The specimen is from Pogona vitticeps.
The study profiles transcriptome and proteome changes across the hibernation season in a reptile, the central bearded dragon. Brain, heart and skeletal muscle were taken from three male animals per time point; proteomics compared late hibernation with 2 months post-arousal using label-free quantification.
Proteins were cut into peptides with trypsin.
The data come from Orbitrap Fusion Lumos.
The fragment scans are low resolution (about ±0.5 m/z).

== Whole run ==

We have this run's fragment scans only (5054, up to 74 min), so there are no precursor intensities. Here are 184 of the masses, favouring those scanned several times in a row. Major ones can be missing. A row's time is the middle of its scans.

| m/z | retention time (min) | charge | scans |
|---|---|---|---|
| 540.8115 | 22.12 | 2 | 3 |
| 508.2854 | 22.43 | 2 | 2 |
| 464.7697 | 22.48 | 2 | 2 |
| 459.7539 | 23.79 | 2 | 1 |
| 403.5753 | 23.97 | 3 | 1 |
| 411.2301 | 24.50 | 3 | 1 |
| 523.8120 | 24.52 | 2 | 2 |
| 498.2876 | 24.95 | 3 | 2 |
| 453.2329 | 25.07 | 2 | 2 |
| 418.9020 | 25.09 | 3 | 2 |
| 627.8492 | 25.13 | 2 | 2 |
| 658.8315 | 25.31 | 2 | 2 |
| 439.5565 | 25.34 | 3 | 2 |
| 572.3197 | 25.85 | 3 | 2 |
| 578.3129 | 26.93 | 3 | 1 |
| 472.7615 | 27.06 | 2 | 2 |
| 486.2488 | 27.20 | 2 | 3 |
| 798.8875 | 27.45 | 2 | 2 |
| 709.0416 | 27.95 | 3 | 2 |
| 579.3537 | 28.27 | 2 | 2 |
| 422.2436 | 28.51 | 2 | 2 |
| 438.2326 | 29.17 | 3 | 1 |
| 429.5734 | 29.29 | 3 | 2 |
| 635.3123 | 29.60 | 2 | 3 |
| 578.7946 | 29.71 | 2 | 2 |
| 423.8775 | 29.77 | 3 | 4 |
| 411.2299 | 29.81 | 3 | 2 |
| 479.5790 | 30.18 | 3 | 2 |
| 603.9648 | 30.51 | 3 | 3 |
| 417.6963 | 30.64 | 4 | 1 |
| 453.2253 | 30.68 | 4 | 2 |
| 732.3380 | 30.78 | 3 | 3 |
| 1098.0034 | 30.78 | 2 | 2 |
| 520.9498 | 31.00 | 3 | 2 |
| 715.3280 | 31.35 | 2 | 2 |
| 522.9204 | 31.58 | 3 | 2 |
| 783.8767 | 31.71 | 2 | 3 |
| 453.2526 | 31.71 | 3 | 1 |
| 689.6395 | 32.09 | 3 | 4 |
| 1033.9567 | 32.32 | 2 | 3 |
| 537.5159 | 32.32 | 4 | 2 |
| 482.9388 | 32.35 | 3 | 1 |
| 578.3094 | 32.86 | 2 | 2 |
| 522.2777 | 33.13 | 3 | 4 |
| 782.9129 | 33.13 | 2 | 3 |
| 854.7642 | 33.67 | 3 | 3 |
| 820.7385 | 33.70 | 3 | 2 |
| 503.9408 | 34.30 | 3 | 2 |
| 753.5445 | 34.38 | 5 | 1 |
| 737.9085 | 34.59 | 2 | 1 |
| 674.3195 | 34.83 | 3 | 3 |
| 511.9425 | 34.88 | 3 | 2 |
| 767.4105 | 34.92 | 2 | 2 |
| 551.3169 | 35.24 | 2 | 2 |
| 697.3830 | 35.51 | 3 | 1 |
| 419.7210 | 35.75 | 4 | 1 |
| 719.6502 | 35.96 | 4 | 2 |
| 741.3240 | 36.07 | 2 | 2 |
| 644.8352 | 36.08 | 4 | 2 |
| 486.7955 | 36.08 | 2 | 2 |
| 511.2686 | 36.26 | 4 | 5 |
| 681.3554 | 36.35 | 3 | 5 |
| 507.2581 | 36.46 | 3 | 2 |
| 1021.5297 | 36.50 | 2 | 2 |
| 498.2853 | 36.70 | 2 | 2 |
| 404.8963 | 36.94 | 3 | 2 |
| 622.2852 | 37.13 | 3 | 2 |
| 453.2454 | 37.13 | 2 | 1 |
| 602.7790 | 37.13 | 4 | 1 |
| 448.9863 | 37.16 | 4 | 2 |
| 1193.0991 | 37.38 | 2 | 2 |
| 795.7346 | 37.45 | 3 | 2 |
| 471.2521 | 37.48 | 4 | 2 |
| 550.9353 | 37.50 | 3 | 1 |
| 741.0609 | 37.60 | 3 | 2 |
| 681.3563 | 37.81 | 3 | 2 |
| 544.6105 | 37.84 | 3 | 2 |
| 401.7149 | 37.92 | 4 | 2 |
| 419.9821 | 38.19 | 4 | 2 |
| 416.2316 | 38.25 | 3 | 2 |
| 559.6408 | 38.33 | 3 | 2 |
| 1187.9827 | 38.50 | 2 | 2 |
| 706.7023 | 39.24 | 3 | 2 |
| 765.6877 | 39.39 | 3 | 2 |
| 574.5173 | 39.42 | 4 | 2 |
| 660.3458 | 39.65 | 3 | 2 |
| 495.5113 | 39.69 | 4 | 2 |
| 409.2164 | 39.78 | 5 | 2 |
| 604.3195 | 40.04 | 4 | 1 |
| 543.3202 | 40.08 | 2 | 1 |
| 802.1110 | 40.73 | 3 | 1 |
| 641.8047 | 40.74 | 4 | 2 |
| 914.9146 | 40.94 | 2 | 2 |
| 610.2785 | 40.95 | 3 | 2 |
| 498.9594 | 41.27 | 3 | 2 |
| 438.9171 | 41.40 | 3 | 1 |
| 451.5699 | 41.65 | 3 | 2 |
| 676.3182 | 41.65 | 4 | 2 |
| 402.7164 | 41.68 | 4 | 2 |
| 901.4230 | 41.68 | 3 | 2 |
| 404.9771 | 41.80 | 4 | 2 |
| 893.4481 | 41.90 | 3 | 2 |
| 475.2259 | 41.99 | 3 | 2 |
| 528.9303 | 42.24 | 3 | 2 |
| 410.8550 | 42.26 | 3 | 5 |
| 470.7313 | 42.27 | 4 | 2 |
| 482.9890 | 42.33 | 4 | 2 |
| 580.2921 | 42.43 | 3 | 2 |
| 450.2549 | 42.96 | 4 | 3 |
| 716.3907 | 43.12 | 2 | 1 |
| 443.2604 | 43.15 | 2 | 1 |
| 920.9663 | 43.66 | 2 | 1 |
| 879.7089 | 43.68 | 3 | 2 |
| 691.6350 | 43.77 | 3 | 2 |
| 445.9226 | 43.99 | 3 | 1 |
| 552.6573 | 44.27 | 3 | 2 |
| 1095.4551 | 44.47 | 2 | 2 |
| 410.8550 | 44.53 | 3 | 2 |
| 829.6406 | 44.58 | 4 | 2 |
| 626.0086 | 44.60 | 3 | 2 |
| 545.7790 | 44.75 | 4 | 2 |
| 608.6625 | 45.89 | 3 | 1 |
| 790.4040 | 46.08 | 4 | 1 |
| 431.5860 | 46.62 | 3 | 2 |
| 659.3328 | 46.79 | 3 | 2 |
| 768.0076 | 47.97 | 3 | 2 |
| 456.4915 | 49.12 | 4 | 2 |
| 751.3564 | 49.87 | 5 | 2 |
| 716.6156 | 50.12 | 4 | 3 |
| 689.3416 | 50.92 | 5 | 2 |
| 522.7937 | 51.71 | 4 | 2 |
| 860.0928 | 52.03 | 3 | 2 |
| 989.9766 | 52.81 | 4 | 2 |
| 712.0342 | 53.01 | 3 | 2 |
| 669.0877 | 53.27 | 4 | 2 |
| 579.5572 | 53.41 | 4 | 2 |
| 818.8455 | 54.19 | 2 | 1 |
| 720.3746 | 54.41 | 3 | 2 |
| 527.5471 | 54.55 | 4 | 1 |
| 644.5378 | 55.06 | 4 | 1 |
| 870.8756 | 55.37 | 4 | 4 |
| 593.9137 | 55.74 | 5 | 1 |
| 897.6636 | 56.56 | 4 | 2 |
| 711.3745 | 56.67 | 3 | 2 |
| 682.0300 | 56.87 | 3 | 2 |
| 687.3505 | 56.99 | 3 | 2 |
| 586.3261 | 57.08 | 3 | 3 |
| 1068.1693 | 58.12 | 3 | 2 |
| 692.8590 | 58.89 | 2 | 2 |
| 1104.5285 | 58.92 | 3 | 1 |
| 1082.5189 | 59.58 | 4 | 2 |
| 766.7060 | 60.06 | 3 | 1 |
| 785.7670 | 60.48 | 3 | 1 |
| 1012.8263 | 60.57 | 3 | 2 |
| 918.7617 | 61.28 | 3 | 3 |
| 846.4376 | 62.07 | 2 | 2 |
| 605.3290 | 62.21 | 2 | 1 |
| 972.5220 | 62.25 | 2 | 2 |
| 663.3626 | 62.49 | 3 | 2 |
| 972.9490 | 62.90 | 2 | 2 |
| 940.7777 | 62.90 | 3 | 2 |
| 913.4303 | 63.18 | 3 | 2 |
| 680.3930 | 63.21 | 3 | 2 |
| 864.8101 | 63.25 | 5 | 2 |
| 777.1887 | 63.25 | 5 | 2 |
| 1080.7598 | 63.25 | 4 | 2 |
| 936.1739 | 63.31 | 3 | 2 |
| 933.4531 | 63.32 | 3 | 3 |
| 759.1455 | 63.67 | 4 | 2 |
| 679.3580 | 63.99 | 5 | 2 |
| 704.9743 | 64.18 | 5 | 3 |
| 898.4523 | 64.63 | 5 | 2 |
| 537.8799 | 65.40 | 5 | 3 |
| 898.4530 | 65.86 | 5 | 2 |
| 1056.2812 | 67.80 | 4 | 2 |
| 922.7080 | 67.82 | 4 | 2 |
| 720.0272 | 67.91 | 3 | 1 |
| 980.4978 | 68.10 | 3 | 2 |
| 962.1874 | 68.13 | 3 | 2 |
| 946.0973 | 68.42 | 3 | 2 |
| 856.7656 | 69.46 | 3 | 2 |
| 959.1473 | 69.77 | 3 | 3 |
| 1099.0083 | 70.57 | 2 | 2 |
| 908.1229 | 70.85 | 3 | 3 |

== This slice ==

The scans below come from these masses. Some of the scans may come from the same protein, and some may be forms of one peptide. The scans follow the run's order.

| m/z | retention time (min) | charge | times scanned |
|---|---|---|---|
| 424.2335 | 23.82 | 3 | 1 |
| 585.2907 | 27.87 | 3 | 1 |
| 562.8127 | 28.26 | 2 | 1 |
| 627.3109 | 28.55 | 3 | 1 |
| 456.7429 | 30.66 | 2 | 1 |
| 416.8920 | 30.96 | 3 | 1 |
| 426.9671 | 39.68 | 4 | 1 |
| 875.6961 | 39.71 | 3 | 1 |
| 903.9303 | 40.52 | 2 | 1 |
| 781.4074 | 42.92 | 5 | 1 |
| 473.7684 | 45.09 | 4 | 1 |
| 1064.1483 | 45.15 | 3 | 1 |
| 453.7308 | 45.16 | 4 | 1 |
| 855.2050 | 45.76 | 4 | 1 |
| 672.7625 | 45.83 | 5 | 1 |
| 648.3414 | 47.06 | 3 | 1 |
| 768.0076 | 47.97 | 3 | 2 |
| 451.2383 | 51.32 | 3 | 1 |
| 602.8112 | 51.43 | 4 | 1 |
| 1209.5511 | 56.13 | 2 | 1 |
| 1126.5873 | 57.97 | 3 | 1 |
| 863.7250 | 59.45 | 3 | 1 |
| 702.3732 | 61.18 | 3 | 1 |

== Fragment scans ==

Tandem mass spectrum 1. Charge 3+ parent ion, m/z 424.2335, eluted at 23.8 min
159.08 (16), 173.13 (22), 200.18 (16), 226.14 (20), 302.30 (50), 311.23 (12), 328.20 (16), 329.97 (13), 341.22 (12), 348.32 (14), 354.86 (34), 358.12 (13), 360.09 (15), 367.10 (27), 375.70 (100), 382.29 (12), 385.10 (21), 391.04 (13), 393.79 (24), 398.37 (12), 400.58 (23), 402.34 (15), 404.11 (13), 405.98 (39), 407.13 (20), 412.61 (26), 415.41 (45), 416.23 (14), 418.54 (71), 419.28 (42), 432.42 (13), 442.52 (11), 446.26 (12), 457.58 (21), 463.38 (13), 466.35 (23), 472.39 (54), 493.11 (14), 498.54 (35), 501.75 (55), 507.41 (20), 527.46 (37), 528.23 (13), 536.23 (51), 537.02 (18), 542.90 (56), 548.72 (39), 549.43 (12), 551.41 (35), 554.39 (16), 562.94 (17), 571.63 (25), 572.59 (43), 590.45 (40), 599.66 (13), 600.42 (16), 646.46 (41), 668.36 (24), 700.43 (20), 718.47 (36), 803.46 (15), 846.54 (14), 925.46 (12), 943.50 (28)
Fragment ions: y6(2+) (302.30); y7 (718.47); y7(2+) (360.09); y8 (846.54); y9 (943.50); y9(2+) (472.39); y10(2+) (536.23); y10(3+) (358.12); b2 (200.18); b3 (328.20); b6 (668.36); b7(2+) (385.10); b8 (925.46); b9(2+) (498.54); b10(2+) (527.46); b3-17 (311.23); b8(2+) or y9-18(2+) (463.38); b11(2+) or y11-18(2+) (562.94); p-18(3+) (418.54)
Assignment: KAQPQDTRAGAK (prob. 0.99)

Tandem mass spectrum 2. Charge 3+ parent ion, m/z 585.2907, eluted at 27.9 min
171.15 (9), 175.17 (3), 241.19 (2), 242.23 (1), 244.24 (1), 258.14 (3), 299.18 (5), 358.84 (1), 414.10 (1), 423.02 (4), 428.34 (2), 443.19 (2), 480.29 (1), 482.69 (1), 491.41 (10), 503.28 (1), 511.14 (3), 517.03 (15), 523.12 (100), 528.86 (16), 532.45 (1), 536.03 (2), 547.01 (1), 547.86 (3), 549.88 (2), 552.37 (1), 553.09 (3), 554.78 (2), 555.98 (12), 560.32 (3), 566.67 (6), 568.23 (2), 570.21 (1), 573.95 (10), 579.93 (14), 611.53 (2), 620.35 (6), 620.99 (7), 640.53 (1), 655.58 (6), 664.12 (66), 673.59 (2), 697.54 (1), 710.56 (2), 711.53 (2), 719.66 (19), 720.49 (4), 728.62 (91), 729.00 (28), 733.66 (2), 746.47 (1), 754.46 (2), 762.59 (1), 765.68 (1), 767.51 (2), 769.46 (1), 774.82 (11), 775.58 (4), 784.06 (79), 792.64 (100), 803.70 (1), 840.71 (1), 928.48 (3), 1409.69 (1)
Fragment ions: y1 (175.17); y4 (560.32); y6(2+) (423.02); y7(2+) (491.41); y8(2+) (555.98); y9(2+) (620.35); y10(2+) (664.12); y11(2+) (728.62); y12(2+) (792.64); y12(3+) (528.86); b2 (171.15); b3 (299.18); b4 (428.34); y9-18(2+) (611.53); y11-18(2+) (719.66)
Assignment: GLQESEEHQREQKR (prob. 0.99)

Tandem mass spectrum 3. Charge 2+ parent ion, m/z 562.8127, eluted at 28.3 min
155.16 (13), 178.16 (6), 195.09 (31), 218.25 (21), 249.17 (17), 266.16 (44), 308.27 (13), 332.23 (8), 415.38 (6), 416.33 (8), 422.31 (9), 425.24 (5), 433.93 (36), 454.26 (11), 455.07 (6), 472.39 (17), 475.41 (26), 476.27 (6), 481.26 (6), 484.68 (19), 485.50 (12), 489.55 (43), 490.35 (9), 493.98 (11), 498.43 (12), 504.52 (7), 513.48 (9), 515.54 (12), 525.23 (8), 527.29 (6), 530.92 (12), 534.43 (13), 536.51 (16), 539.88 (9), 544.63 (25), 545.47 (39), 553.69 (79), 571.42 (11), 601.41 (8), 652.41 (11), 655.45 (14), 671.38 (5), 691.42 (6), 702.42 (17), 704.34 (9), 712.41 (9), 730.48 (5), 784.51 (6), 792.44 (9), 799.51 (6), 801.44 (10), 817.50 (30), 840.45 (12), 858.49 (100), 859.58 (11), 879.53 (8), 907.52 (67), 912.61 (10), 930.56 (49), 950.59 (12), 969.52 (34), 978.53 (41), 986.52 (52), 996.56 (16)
Fragment ions: y2 (218.25); y6 (704.34); y7 (817.50); y8 (930.56); y9(2+) (534.43); b2 (195.09); b3 (308.27); b6 (691.42); b8 (907.52); b8(2+) (454.26); b9 (978.53); y4-18 (416.33); y7-18 (799.51); b2-17 (178.16); a8 (879.53); a9 (950.59); p-18(2+) (553.69)
Assignment: GHIIRNSEAK (prob. 0.95)

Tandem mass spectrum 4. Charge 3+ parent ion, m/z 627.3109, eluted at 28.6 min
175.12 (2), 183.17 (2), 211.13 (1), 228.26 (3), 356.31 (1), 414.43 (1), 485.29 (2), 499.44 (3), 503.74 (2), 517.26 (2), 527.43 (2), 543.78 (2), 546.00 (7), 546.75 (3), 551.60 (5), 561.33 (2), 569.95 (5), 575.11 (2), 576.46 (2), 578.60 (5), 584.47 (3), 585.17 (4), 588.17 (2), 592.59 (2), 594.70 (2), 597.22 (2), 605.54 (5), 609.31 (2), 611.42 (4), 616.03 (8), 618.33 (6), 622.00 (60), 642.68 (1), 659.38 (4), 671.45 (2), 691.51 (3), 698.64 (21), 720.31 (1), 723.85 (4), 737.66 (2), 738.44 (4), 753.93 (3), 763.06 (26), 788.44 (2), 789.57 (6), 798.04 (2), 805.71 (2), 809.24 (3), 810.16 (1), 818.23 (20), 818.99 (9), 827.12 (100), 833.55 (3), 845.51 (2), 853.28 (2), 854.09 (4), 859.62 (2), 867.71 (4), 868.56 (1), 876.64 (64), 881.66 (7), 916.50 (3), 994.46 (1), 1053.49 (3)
Fragment ions: y1 (175.12); y4 (499.44); y5 (659.38); y6 (788.44); y7 (916.50); y8 (1053.49); y8(2+) (527.43); y9(2+) (605.54); y11(2+) (698.64); y12(2+) (763.06); y13(2+) (827.12); y14(2+) (876.64); b2 (228.26); b9(2+) (546.75); b10(2+) (611.42); b11(2+) (691.51); b13(2+) (789.57); y13-18(2+) or y13-17(2+) (818.23)
Assignment: KVQEGERHQEC[Carbamidomethyl]PVQR (prob. 0.99)

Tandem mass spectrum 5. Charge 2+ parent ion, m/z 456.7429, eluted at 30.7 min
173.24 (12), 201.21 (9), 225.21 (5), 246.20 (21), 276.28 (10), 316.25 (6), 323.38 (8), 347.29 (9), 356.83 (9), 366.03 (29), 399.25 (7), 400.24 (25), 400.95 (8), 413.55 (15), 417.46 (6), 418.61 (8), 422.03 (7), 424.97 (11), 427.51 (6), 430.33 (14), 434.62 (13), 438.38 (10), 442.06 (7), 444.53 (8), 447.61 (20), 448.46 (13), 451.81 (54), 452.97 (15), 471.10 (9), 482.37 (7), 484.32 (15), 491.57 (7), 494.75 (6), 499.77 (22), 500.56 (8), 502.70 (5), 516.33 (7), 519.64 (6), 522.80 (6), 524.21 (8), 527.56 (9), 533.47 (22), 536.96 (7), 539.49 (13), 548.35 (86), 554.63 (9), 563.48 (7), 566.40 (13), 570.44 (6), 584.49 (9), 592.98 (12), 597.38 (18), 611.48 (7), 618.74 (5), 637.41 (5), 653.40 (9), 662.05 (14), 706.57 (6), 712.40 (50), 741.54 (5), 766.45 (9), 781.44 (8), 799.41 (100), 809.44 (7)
Fragment ions: y2 (276.28); y3 (347.29); y4 (484.32); y5 (597.38); y6 (712.40); y6(2+) (356.83); y7 (799.41); y7(2+) (400.24); b2 (201.21); b3 (316.25); b5 (566.40); b6 (637.41); b7 (766.45); y7-18 (781.44); b5-18 (548.35); a2 (173.24)
Assignment: LSDLHAEK (prob. 0.99)

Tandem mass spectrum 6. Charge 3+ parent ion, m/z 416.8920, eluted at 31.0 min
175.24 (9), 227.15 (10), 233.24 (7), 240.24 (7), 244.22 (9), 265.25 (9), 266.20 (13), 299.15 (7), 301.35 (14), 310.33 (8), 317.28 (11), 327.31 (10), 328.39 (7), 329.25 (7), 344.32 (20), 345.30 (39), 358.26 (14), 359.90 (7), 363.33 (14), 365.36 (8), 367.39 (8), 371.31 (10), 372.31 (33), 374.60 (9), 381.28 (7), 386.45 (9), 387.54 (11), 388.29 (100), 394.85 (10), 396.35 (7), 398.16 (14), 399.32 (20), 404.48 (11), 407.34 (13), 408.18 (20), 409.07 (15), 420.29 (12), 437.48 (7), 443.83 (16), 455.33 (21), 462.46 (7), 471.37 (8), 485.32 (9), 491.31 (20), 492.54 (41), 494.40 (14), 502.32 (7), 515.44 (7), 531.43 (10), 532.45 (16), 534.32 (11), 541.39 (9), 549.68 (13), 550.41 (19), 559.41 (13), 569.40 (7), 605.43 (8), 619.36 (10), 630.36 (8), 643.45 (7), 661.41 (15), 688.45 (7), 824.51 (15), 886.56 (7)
Fragment ions: y1 (175.24); y4 (420.29); y5 (491.31); y6 (619.36); y6(2+) (310.33); y7(2+) (359.90); y10(2+) (492.54); y11(3+) (374.60); b6 (531.43); b7 (630.36); b3 or b6(2+) (266.20); y3-18 or b4-18 (345.30); y3 or b4 (363.33); y9(2+) or b10(2+) (443.83)
Assignment: AGHPPAVKAGGMR (prob. 0.99)

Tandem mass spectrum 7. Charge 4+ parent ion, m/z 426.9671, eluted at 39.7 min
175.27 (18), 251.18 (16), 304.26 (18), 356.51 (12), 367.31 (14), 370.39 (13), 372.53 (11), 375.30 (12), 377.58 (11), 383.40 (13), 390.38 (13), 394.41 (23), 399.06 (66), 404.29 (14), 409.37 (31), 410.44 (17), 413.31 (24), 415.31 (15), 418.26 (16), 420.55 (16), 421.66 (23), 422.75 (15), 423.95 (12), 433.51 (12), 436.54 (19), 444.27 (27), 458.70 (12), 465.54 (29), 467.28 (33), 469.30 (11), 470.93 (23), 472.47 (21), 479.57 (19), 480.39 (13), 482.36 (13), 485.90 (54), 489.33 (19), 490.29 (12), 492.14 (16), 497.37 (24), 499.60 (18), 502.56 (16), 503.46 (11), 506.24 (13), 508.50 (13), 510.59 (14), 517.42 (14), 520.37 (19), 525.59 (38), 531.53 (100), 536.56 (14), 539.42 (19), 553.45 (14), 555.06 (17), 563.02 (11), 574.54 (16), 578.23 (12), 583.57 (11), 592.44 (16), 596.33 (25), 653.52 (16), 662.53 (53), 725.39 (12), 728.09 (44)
Fragment ions: y1 (175.27); y2 (304.26); y3 (467.28); y4 (596.33); y5 (725.39); y10(2+) (662.53); y11(2+) (728.09); y11(3+) (485.90); y12(3+) (531.53); b2 (251.18); b4 (469.30); b6(2+) (370.39)
Assignment: LHMSNRKLEEYER (prob. 0.99)

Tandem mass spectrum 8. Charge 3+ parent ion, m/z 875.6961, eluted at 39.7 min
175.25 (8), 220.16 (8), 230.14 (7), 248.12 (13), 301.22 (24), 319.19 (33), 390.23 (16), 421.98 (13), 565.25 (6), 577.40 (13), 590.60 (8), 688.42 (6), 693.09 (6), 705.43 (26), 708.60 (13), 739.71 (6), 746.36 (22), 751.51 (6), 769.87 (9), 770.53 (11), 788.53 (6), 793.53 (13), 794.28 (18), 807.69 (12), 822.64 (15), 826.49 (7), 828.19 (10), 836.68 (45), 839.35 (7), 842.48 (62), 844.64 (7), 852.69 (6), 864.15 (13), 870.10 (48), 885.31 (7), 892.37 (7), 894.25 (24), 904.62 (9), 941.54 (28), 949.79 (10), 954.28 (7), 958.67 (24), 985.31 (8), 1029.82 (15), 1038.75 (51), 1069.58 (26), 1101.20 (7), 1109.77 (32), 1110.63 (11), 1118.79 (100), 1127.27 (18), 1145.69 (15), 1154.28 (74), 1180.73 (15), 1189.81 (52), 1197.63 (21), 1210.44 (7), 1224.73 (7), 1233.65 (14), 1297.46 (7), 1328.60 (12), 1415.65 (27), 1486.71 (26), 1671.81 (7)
Fragment ions: y1 (175.25); y4 (577.40); y5 (705.43); y6 (842.48); y6(2+) (421.98); y7 (941.54); y8 (1069.58); y9 (1197.63); y10 (1328.60); y11 (1415.65); y11(2+) (708.60); y12 (1486.71); y14 (1671.81); y14(2+) (836.68); y15(2+) (894.25); y16(2+) (958.67); y17(2+) (1038.75); y18(2+) (1118.79); y18(3+) (746.36); y19(2+) (1154.28); y20(2+) (1189.81); y20(3+) (793.53); y21(3+) (822.64); b2 (248.12); b3 (319.19); b4 (390.23); b7 (839.35); b8 (954.28); b11 (1210.44); b12 (1297.46); b16(2+) (892.37); y5-17 (688.42); y18-18(2+) (1109.77); b2-18 (230.14); b3-18 (301.22); a2 (220.16); b14-18(2+) or y19(3+) (769.87); y20-18(2+) or y9-17 (1180.73); p-18(3+) (870.10)
Assignment: C[Carbamidomethyl]SAAC[Carbamidomethyl]C[Carbamidomethyl]EDGKASMQQVHQC[Carbamidomethyl]IER (prob. 0.99)

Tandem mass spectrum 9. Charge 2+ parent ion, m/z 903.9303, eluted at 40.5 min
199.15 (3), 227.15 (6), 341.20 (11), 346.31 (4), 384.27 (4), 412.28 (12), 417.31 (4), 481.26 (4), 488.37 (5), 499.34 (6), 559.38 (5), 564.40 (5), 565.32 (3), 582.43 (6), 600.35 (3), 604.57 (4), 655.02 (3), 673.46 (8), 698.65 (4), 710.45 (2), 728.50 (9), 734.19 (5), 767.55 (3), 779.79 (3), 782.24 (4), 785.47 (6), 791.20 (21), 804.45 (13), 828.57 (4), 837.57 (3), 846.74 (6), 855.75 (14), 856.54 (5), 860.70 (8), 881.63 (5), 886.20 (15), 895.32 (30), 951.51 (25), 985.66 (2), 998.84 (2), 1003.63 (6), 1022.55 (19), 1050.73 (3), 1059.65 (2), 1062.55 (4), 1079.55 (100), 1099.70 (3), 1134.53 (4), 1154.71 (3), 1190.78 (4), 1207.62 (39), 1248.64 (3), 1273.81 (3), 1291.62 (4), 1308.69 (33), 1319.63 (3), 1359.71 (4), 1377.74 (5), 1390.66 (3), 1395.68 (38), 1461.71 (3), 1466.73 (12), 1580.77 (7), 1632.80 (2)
Fragment ions: -
Assignment: unidentified

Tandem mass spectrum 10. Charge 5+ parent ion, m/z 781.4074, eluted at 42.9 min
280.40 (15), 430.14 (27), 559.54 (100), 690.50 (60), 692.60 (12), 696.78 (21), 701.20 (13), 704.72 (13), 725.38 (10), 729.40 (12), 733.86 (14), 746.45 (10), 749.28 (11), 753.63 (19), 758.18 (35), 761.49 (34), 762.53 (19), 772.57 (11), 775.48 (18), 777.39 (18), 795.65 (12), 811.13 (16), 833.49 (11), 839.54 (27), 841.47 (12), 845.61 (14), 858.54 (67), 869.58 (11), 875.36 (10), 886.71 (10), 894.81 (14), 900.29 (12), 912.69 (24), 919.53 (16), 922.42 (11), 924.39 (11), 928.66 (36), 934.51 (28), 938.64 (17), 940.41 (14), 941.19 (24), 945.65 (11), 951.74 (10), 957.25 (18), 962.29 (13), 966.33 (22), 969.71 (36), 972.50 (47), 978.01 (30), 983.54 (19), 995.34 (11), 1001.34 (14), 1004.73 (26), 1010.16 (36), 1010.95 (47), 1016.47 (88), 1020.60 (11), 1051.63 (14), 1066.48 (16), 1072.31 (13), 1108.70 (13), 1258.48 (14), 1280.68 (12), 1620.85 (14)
Fragment ions: y5 (559.54); y5(2+) (280.40); y6 (690.50); y7 (761.49); y8 (858.54); y9 (972.50); b26(3+) (940.41); b30(3+) (1072.31); y8-17 (841.47); b12-17 (1280.68); b23-18(2+) (1258.48); y7+i (762.53)
Assignment: QQSINKETPSALKPSITKQQSHTPSTLNPAMPASER (prob. 0.90)

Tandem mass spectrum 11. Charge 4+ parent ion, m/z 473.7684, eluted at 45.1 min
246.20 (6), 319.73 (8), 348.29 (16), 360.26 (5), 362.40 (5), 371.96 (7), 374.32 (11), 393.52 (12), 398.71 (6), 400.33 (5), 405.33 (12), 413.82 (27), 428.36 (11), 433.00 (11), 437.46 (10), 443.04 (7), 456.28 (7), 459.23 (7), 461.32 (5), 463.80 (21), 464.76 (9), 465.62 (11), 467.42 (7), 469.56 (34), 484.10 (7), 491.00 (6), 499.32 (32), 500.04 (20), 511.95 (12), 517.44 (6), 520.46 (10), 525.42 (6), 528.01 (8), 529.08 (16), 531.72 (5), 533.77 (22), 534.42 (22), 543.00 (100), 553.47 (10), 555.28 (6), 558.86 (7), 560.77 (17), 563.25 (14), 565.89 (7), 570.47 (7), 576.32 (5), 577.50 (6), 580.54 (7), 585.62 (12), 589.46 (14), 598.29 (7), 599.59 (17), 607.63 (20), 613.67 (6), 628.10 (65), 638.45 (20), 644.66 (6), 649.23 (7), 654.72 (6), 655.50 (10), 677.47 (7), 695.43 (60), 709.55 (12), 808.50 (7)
Fragment ions: -
Assignment: not identified

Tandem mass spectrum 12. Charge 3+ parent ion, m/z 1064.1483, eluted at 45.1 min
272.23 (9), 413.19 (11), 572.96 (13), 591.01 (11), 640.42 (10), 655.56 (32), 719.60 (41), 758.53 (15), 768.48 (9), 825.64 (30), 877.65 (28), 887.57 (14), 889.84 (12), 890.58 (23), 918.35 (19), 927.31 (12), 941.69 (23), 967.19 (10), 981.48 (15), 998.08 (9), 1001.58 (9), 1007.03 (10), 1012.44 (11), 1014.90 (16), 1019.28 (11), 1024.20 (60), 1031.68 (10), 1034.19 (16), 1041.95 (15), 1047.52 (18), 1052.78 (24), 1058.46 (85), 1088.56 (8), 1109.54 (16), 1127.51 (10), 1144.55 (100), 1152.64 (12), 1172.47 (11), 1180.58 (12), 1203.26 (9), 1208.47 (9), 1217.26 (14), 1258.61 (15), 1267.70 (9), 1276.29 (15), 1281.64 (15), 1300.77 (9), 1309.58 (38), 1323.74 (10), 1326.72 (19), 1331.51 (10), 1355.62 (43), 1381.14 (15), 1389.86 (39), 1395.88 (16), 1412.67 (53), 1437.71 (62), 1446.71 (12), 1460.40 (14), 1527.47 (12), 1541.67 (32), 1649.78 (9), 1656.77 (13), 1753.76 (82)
Fragment ions: y2 (272.23); y6 (758.53); y7 (887.57); y8 (1047.52); y9 (1144.55); y9(2+) (572.96); y10 (1258.61); y11 (1355.62); y12 (1412.67); y13 (1541.67); y14 (1656.77); y15 (1753.76); y15(2+) (877.65); y16(2+) (941.69); y18(2+) (1041.95); y22(2+) (1276.29); y24(2+) (1389.86); y26(2+) (1527.47); b3 (413.19); b5 (640.42); b8 (981.48); b9 (1109.54); b10 (1180.58); b10(2+) (591.01); b11 (1309.58); b11(2+) (655.56); b12 (1437.71); b12(2+) (719.60); b14 (1649.78); b14(2+) (825.64); b15(2+) (889.84); b16(2+) (918.35); b17(2+) (967.19); b18(2+) (1024.20); b20(2+) (1152.64); b21(2+) (1217.26); b25(2+) (1460.40); y9-17 (1127.51); a11 (1281.64); p-18(3+) (1058.46)
Assignment: HC[Carbamidomethyl]DARPLMQAEKPDEGPNPC[Carbamidomethyl]EMVQQPR (prob. 0.99)

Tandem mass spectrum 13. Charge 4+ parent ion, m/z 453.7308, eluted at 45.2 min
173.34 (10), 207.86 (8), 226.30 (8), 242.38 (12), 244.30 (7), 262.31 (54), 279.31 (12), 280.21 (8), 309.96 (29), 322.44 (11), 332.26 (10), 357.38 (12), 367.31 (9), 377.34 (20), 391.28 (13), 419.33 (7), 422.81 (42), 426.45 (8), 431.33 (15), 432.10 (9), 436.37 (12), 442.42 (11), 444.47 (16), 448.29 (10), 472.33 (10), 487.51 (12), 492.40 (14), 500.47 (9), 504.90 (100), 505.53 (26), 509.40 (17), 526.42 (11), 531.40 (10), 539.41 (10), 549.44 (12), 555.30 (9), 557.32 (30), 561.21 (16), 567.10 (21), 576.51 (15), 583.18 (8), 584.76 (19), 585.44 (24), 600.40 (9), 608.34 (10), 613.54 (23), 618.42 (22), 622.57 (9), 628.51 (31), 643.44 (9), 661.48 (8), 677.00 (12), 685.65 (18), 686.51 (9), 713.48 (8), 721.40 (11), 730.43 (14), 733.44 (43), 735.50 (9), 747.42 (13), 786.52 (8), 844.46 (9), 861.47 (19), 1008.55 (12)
Fragment ions: y2 (262.31); y3 (377.34); y5 (618.42); y5(2+) (309.96); y6 (733.44); y6(2+) (367.31); y7 (861.47); y7(2+) (431.33); y8 (1008.55); y8(2+) (504.90); y9(2+) (584.76); y10(2+) (628.51); y10(3+) (419.33); y12(2+) (735.50); b2 (242.38); b4 (442.42); b5 (557.32); b5(2+) (279.31); y5-18 (600.40); b5-18 (539.41)
Assignment: LKTVDSC[Carbamidomethyl]FQDLKDSR (prob. 0.99)

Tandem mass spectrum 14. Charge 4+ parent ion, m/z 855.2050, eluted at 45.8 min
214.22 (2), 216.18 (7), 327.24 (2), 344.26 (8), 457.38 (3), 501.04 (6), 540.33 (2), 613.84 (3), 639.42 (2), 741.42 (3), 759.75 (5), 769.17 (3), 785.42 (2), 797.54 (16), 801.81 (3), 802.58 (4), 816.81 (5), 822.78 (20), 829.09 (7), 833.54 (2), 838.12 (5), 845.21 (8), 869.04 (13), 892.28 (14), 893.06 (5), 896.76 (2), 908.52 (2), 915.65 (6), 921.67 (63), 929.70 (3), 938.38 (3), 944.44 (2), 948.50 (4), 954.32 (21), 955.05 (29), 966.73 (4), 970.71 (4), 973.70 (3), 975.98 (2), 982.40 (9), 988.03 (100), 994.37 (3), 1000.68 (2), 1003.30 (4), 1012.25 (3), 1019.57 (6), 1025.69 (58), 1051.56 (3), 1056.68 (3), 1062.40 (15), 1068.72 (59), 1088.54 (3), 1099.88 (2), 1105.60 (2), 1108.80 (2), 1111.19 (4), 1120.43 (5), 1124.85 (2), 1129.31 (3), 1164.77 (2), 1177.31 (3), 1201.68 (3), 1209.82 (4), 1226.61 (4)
Fragment ions: y11 (1226.61); y19(2+) (1012.25); y25(3+) (892.28); y28(3+) (988.03); y29(3+) (1025.69); y30(3+) (1068.72); b2 (216.18); b3 (344.26); b4 (457.38); b19(2+) (975.98); y30-18(3+) (1062.40); b5-18 (540.33); b6-18 (639.42); b8-18 (797.54); y27(3+) or y18-18(2+) (954.32); y9-18 or y28-17(3+) (982.40)
Assignment: SQQLTVSAAQKPRPSSGNLLQPEAPYGPPRSR (prob. 0.99)

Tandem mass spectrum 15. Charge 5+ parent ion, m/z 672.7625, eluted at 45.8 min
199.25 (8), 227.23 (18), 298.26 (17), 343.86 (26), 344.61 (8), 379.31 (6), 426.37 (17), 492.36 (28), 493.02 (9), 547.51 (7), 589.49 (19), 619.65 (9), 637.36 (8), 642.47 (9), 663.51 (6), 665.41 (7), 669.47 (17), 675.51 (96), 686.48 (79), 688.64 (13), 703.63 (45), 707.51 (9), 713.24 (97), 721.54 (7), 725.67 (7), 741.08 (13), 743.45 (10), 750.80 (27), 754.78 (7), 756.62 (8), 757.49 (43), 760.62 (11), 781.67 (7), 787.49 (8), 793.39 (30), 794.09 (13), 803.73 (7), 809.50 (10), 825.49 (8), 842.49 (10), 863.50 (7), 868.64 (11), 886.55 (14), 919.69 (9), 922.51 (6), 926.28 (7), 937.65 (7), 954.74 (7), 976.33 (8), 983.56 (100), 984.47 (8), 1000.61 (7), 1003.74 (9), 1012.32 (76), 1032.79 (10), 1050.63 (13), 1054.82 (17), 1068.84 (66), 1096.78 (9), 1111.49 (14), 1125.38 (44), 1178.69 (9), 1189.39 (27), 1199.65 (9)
Fragment ions: y4 (426.37); y5 (589.49); y6 (686.48); y6(2+) (343.86); y7 (757.49); y7(2+) (379.31); y8 (886.55); y9 (983.56); b6 (642.47); b7 (743.45); b10 (1000.61); b12 (1199.65); b19(3+) (637.36); b20(2+) (1012.32); b20(3+) (675.51); b21(2+) (1068.84); b22(2+) (1125.38); b22(3+) (750.80); b23(2+) (1189.39); b23(3+) (793.39); b8-17 or b24(3+) (825.49); b25(3+) or y8-18 (868.64); y9+i (984.47)
Assignment: GKSQQLTVSAAQKPRPSSGNLLQPEAPYGPPR (prob. 0.99)

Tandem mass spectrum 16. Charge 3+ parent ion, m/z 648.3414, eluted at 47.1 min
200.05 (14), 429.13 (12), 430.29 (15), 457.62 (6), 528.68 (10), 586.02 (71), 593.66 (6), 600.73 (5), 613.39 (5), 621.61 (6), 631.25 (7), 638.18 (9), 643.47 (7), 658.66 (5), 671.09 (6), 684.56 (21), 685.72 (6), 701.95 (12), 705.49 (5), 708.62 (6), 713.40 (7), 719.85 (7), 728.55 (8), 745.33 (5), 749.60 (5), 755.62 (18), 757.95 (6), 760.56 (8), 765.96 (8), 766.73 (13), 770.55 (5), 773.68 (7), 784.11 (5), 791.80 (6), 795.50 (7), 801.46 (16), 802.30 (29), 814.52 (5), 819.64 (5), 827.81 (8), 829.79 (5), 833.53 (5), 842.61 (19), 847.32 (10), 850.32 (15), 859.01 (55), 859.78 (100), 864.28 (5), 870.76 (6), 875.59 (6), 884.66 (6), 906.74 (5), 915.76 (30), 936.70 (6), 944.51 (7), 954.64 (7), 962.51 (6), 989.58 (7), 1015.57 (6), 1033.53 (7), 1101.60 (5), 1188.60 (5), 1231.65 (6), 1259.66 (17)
Fragment ions: y5 (528.68); y7 (684.56); y8 (755.62); y9 (842.61); y10 (989.58); y13(2+) (701.95); y14(2+) (765.96); y15(2+) (801.46); y16(2+) (859.01); y17(2+) (915.76); b8 (954.64); b9 (1101.60); b11 (1259.66); b13(2+) (708.62); y16-18(2+) (850.32); b8-18 (936.70); b10-18(2+) (586.02); y7+i (685.72)
Assignment: LLDAQERQFSAVGAANPR (prob. 0.99)

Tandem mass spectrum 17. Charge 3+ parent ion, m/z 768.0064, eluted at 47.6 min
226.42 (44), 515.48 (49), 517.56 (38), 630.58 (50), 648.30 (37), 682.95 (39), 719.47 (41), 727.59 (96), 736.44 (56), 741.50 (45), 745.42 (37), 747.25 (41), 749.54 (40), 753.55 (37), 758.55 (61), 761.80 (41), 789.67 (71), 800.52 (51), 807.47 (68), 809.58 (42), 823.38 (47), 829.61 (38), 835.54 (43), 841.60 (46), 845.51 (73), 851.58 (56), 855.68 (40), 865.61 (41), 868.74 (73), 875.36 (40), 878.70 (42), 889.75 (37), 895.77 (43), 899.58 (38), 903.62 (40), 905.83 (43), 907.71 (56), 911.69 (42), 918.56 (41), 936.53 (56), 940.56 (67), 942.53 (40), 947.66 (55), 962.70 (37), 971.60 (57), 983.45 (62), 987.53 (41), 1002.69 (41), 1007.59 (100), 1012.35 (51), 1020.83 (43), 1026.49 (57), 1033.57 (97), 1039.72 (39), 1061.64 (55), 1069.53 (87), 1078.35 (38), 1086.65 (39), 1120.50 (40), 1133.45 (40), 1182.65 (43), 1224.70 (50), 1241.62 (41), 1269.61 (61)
Fragment ions: y6 (736.44); y7 (807.47); y8 (936.53); y9 (1033.57); y10 (1120.50); b8 (940.56); b9 (1069.53); b10 (1182.65); b11 (1269.61)
Assignment: AYTGREFDELSPEAQSDAC[Carbamidomethyl]R (prob. 0.90)

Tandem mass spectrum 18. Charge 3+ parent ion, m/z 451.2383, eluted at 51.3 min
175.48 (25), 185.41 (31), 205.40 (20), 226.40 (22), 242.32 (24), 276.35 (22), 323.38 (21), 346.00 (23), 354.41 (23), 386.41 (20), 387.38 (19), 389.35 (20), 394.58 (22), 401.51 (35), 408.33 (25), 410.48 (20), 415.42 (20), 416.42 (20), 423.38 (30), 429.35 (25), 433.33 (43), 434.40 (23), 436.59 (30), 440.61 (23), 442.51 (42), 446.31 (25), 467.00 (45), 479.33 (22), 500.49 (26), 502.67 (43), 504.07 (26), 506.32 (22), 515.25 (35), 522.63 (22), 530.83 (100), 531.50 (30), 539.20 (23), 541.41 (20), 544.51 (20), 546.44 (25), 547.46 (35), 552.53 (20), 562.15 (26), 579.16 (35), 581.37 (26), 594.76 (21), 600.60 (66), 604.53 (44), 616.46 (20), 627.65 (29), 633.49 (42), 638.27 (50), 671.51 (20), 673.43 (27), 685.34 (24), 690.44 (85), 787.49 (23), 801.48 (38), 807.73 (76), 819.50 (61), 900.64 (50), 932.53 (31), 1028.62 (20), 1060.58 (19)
Fragment ions: y3 (389.35); y5 (633.49); y6 (690.44); y6(2+) (346.00); y7 (819.50); y7(2+) (410.48); y8 (932.53); y8(2+) (467.00); y9(2+) (502.67); y10 (1060.58); y10(2+) (530.83); y10(3+) (354.41); y11(2+) (604.53); b11(2+) (546.44); y5-17 (616.46)
Assignment: SGFGALEGPFKNK (prob. 0.99)

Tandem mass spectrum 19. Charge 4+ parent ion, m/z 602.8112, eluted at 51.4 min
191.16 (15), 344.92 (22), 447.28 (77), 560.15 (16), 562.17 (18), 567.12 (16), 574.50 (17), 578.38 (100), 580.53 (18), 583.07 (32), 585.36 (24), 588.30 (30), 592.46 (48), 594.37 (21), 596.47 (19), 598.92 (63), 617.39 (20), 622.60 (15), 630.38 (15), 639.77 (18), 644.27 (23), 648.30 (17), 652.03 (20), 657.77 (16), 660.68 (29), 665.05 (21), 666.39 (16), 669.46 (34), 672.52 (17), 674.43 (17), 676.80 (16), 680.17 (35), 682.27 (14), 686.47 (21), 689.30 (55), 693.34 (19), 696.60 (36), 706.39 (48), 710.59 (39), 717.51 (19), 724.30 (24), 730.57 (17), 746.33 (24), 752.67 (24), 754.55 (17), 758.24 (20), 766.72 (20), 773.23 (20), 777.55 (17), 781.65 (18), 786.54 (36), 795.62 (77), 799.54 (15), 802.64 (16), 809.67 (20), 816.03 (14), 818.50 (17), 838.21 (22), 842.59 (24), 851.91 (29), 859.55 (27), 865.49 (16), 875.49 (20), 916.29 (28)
Fragment ions: y4 (447.28); y5 (578.38); y6 (706.39); y11(2+) (588.30); y15(2+) (809.67); b11(2+) (617.39); b13(2+) (710.59); b15(2+) (795.62); b16(2+) (851.91); b17(2+) (916.29); b15-18(2+) (786.54); a2 (191.16)
Assignment: AFSEDKLKEGQSVIGLQMGTNR (prob. 0.99)

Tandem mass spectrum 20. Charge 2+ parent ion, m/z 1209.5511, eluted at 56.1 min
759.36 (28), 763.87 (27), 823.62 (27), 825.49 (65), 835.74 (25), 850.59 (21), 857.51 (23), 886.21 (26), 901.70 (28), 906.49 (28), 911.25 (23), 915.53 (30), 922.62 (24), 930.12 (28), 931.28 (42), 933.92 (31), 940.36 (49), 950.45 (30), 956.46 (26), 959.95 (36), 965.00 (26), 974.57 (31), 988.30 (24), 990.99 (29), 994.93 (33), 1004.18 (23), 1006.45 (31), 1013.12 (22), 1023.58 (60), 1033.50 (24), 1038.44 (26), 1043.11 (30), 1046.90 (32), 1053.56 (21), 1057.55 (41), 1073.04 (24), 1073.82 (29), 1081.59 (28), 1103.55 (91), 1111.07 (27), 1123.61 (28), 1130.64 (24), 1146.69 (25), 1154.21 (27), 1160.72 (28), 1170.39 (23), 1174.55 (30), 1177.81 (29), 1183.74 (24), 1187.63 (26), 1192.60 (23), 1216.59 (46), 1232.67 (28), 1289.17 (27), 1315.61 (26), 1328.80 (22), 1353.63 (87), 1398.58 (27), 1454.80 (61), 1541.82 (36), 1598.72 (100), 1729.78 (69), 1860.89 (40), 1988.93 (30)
Fragment ions: y7 (825.49); y8 (940.36); y9 (1103.55); y10 (1216.59); y11 (1353.63); y12 (1454.80); y13 (1541.82); y14 (1598.72); y15 (1729.78); y16 (1860.89); y16(2+) (931.28); y18 (1988.93); y18(2+) (994.93); y19(2+) (1023.58); y20(2+) (1073.04); y21(2+) (1123.61); b14 (1315.61)
Assignment: TATVGGAMMGSTHIYDMTTVMSR (prob. 0.99)

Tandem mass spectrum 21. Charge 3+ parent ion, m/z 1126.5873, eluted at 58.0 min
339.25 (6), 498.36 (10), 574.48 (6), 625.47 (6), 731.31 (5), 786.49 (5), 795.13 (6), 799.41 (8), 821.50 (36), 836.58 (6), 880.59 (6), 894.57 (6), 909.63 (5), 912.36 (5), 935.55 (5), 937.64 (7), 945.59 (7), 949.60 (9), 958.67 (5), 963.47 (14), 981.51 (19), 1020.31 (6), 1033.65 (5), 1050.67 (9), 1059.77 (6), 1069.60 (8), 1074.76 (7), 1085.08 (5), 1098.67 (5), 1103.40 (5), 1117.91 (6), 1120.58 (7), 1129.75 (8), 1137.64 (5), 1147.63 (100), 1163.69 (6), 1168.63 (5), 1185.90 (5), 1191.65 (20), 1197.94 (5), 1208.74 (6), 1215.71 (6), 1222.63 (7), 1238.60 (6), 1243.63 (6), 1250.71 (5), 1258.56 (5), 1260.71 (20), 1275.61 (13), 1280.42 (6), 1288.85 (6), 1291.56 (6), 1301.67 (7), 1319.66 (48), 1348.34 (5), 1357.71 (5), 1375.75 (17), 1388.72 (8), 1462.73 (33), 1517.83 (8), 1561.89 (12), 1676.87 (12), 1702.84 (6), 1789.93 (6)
Fragment ions: y5 (625.47); y7 (821.50); y8 (949.60); y10 (1147.63); y10(2+) (574.48); y11 (1260.71); y12 (1375.75); y13 (1462.73); y14 (1561.89); y15 (1676.87); y16 (1789.93); b8 (880.59); b11 (1191.65); b12 (1319.66); b14 (1517.83); b15(2+) (795.13); b18(2+) (958.67); b20(2+) (1059.77); y9-17 (1033.65); y11-17 (1243.63); y12-18 (1357.71); y20-18(2+) (1085.08); b9-18 (963.47); b12-18 (1301.67); a11 (1163.69); a13 (1388.72); b9 or y18(2+) (981.51); y9 or b20-18(2+) (1050.67)
Assignment: LHPSALC[Carbamidomethyl]TTPIQPTALDVSDLPTQPVYSSIR (prob. 0.99)

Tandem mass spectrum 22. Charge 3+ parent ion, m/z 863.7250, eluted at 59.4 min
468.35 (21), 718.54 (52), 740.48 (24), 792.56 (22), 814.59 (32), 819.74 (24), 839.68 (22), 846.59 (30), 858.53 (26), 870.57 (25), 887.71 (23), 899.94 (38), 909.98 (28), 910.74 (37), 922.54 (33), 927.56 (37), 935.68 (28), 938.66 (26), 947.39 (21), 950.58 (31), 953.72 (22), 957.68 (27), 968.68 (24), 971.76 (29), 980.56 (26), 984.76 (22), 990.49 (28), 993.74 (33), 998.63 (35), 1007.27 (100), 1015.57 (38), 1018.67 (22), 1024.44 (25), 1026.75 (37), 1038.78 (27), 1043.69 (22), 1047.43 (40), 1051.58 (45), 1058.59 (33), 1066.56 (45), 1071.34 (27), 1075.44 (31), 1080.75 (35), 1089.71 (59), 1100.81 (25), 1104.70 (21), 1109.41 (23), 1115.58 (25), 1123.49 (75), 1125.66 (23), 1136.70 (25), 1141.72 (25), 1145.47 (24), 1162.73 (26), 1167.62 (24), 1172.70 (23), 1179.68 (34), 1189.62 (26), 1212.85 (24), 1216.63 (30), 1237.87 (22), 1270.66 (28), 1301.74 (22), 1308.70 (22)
Fragment ions: y6 (718.54); y8 (922.54); y10 (1066.56); y11 (1123.49); y12 (1270.66); b8 (814.59); b10 (1058.59); b11 (1145.47)
Assignment: MSKPPASDPFSSSFGGSGFPDDPFK (prob. 0.90)

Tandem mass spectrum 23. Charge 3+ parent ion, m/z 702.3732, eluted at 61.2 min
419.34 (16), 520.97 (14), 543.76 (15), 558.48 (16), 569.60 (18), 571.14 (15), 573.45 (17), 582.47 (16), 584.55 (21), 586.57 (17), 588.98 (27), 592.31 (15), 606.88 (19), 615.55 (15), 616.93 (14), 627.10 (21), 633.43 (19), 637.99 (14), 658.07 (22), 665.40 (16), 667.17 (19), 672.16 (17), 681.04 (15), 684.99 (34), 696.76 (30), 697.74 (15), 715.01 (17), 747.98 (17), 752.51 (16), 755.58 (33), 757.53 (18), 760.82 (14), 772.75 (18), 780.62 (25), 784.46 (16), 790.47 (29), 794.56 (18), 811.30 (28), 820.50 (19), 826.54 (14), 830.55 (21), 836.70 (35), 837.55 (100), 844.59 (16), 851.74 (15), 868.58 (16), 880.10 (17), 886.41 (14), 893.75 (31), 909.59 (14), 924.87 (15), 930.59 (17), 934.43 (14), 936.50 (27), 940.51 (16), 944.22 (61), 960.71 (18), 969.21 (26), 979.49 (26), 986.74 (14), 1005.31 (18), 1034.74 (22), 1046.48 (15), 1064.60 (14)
Fragment ions: y5 (627.10); y7 (837.55); y8 (936.50); y9 (1064.60); y13(2+) (755.58); y14(2+) (836.70); y15(2+) (893.75); y16(2+) (944.22); y17(2+) (979.49); b7 (784.46); p-18(3+) (696.76)
Assignment: FATLYSTQEKVPLFSAFR (prob. 0.99)

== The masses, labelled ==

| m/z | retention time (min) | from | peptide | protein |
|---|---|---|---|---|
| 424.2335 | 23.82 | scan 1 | KAQPQDTRAGAK | SF3B2 |
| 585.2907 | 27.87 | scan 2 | GLQESEEHQREQKR | CRACD |
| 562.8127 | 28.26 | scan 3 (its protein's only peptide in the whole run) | GHIIRNSEAK | CHGB (rests on one peptide) |
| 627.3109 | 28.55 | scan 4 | KVQEGERHQEC[Carbamidomethyl]PVQR | CRACD |
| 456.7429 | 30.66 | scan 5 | LSDLHAEK | Hemoglobin subunit alpha-1-like (A0ABM5F137) (or a close relative) |
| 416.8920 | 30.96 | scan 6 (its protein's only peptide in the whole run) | AGHPPAVKAGGMR | DAP (rests on one peptide) |
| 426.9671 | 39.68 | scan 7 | LHMSNRKLEEYER | SYNGAP1 |
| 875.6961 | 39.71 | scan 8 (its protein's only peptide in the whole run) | C[Carbamidomethyl]SAAC[Carbamidomethyl]C[Carbamidomethyl]EDGKASMQQVHQC[Carbamidomethyl]IER | FAM136A (rests on one peptide) |
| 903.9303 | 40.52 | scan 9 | unassigned | - |
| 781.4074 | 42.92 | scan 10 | QQSINKETPSALKPSITKQQSHTPSTLNPAMPASER | SYNGAP1 |
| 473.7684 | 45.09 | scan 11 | unassigned | - |
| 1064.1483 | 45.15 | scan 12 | HC[Carbamidomethyl]DARPLMQAEKPDEGPNPC[Carbamidomethyl]EMVQQPR | CACNA2D1 |
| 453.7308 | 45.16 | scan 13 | LKTVDSC[Carbamidomethyl]FQDLKDSR | LZTFL1 |
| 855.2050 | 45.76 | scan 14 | SQQLTVSAAQKPRPSSGNLLQPEAPYGPPRSR | SYNGAP1 |
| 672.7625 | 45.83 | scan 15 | GKSQQLTVSAAQKPRPSSGNLLQPEAPYGPPR | SYNGAP1 |
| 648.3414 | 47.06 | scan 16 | LLDAQERQFSAVGAANPR | SYNGAP1 |
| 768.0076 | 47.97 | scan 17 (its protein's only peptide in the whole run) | AYTGREFDELSPEAQSDAC[Carbamidomethyl]R | a variant or close relative of ATP2A1 (rests on one peptide) |
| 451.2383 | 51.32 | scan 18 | SGFGALEGPFKNK | EPS15L1 |
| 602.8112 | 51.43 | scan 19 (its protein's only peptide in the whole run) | AFSEDKLKEGQSVIGLQMGTNR | TAGLN2 (rests on one peptide) |
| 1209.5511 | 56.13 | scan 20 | TATVGGAMMGSTHIYDMTTVMSR | SF3B2 |
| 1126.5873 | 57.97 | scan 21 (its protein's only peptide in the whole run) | LHPSALC[Carbamidomethyl]TTPIQPTALDVSDLPTQPVYSSIR | RAB3IP (rests on one peptide) |
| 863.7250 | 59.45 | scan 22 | MSKPPASDPFSSSFGGSGFPDDPFK | EPS15L1 |
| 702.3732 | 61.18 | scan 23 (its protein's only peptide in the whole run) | FATLYSTQEKVPLFSAFR | ENDOD1 (rests on one peptide) |

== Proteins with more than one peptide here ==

- Scans 1 and 20: 2 peptides of Splicing factor 3B subunit 2 isoform X1 (SF3B2, A0ABM5F3N9). These scans cover residues 765-787 and 850-861 of its 868 residues.
- Scans 2 and 4: 2 peptides of Capping protein-inhibiting regulator of actin dynamics isoform X1 (CRACD, A0ABM5GI37). These scans cover residues 331-344 and 361-375 of its 1587 residues.
- Scans 7, 10, 14, 15 and 16: 5 peptides of Ras/Rap GTPase-activating protein SynGAP isoform X7 (SYNGAP1, A0ABM5FCW4). These scans cover residues 997-1066, 1122-1134 and 1203-1220 of its 1258 residues.
- Scans 18 and 22: 2 peptides of Epidermal growth factor receptor substrate 15-like 1 isoform X1 (EPS15L1, A0ABM5ELI6). These scans cover residues 616-628 and 770-794 of its 934 residues.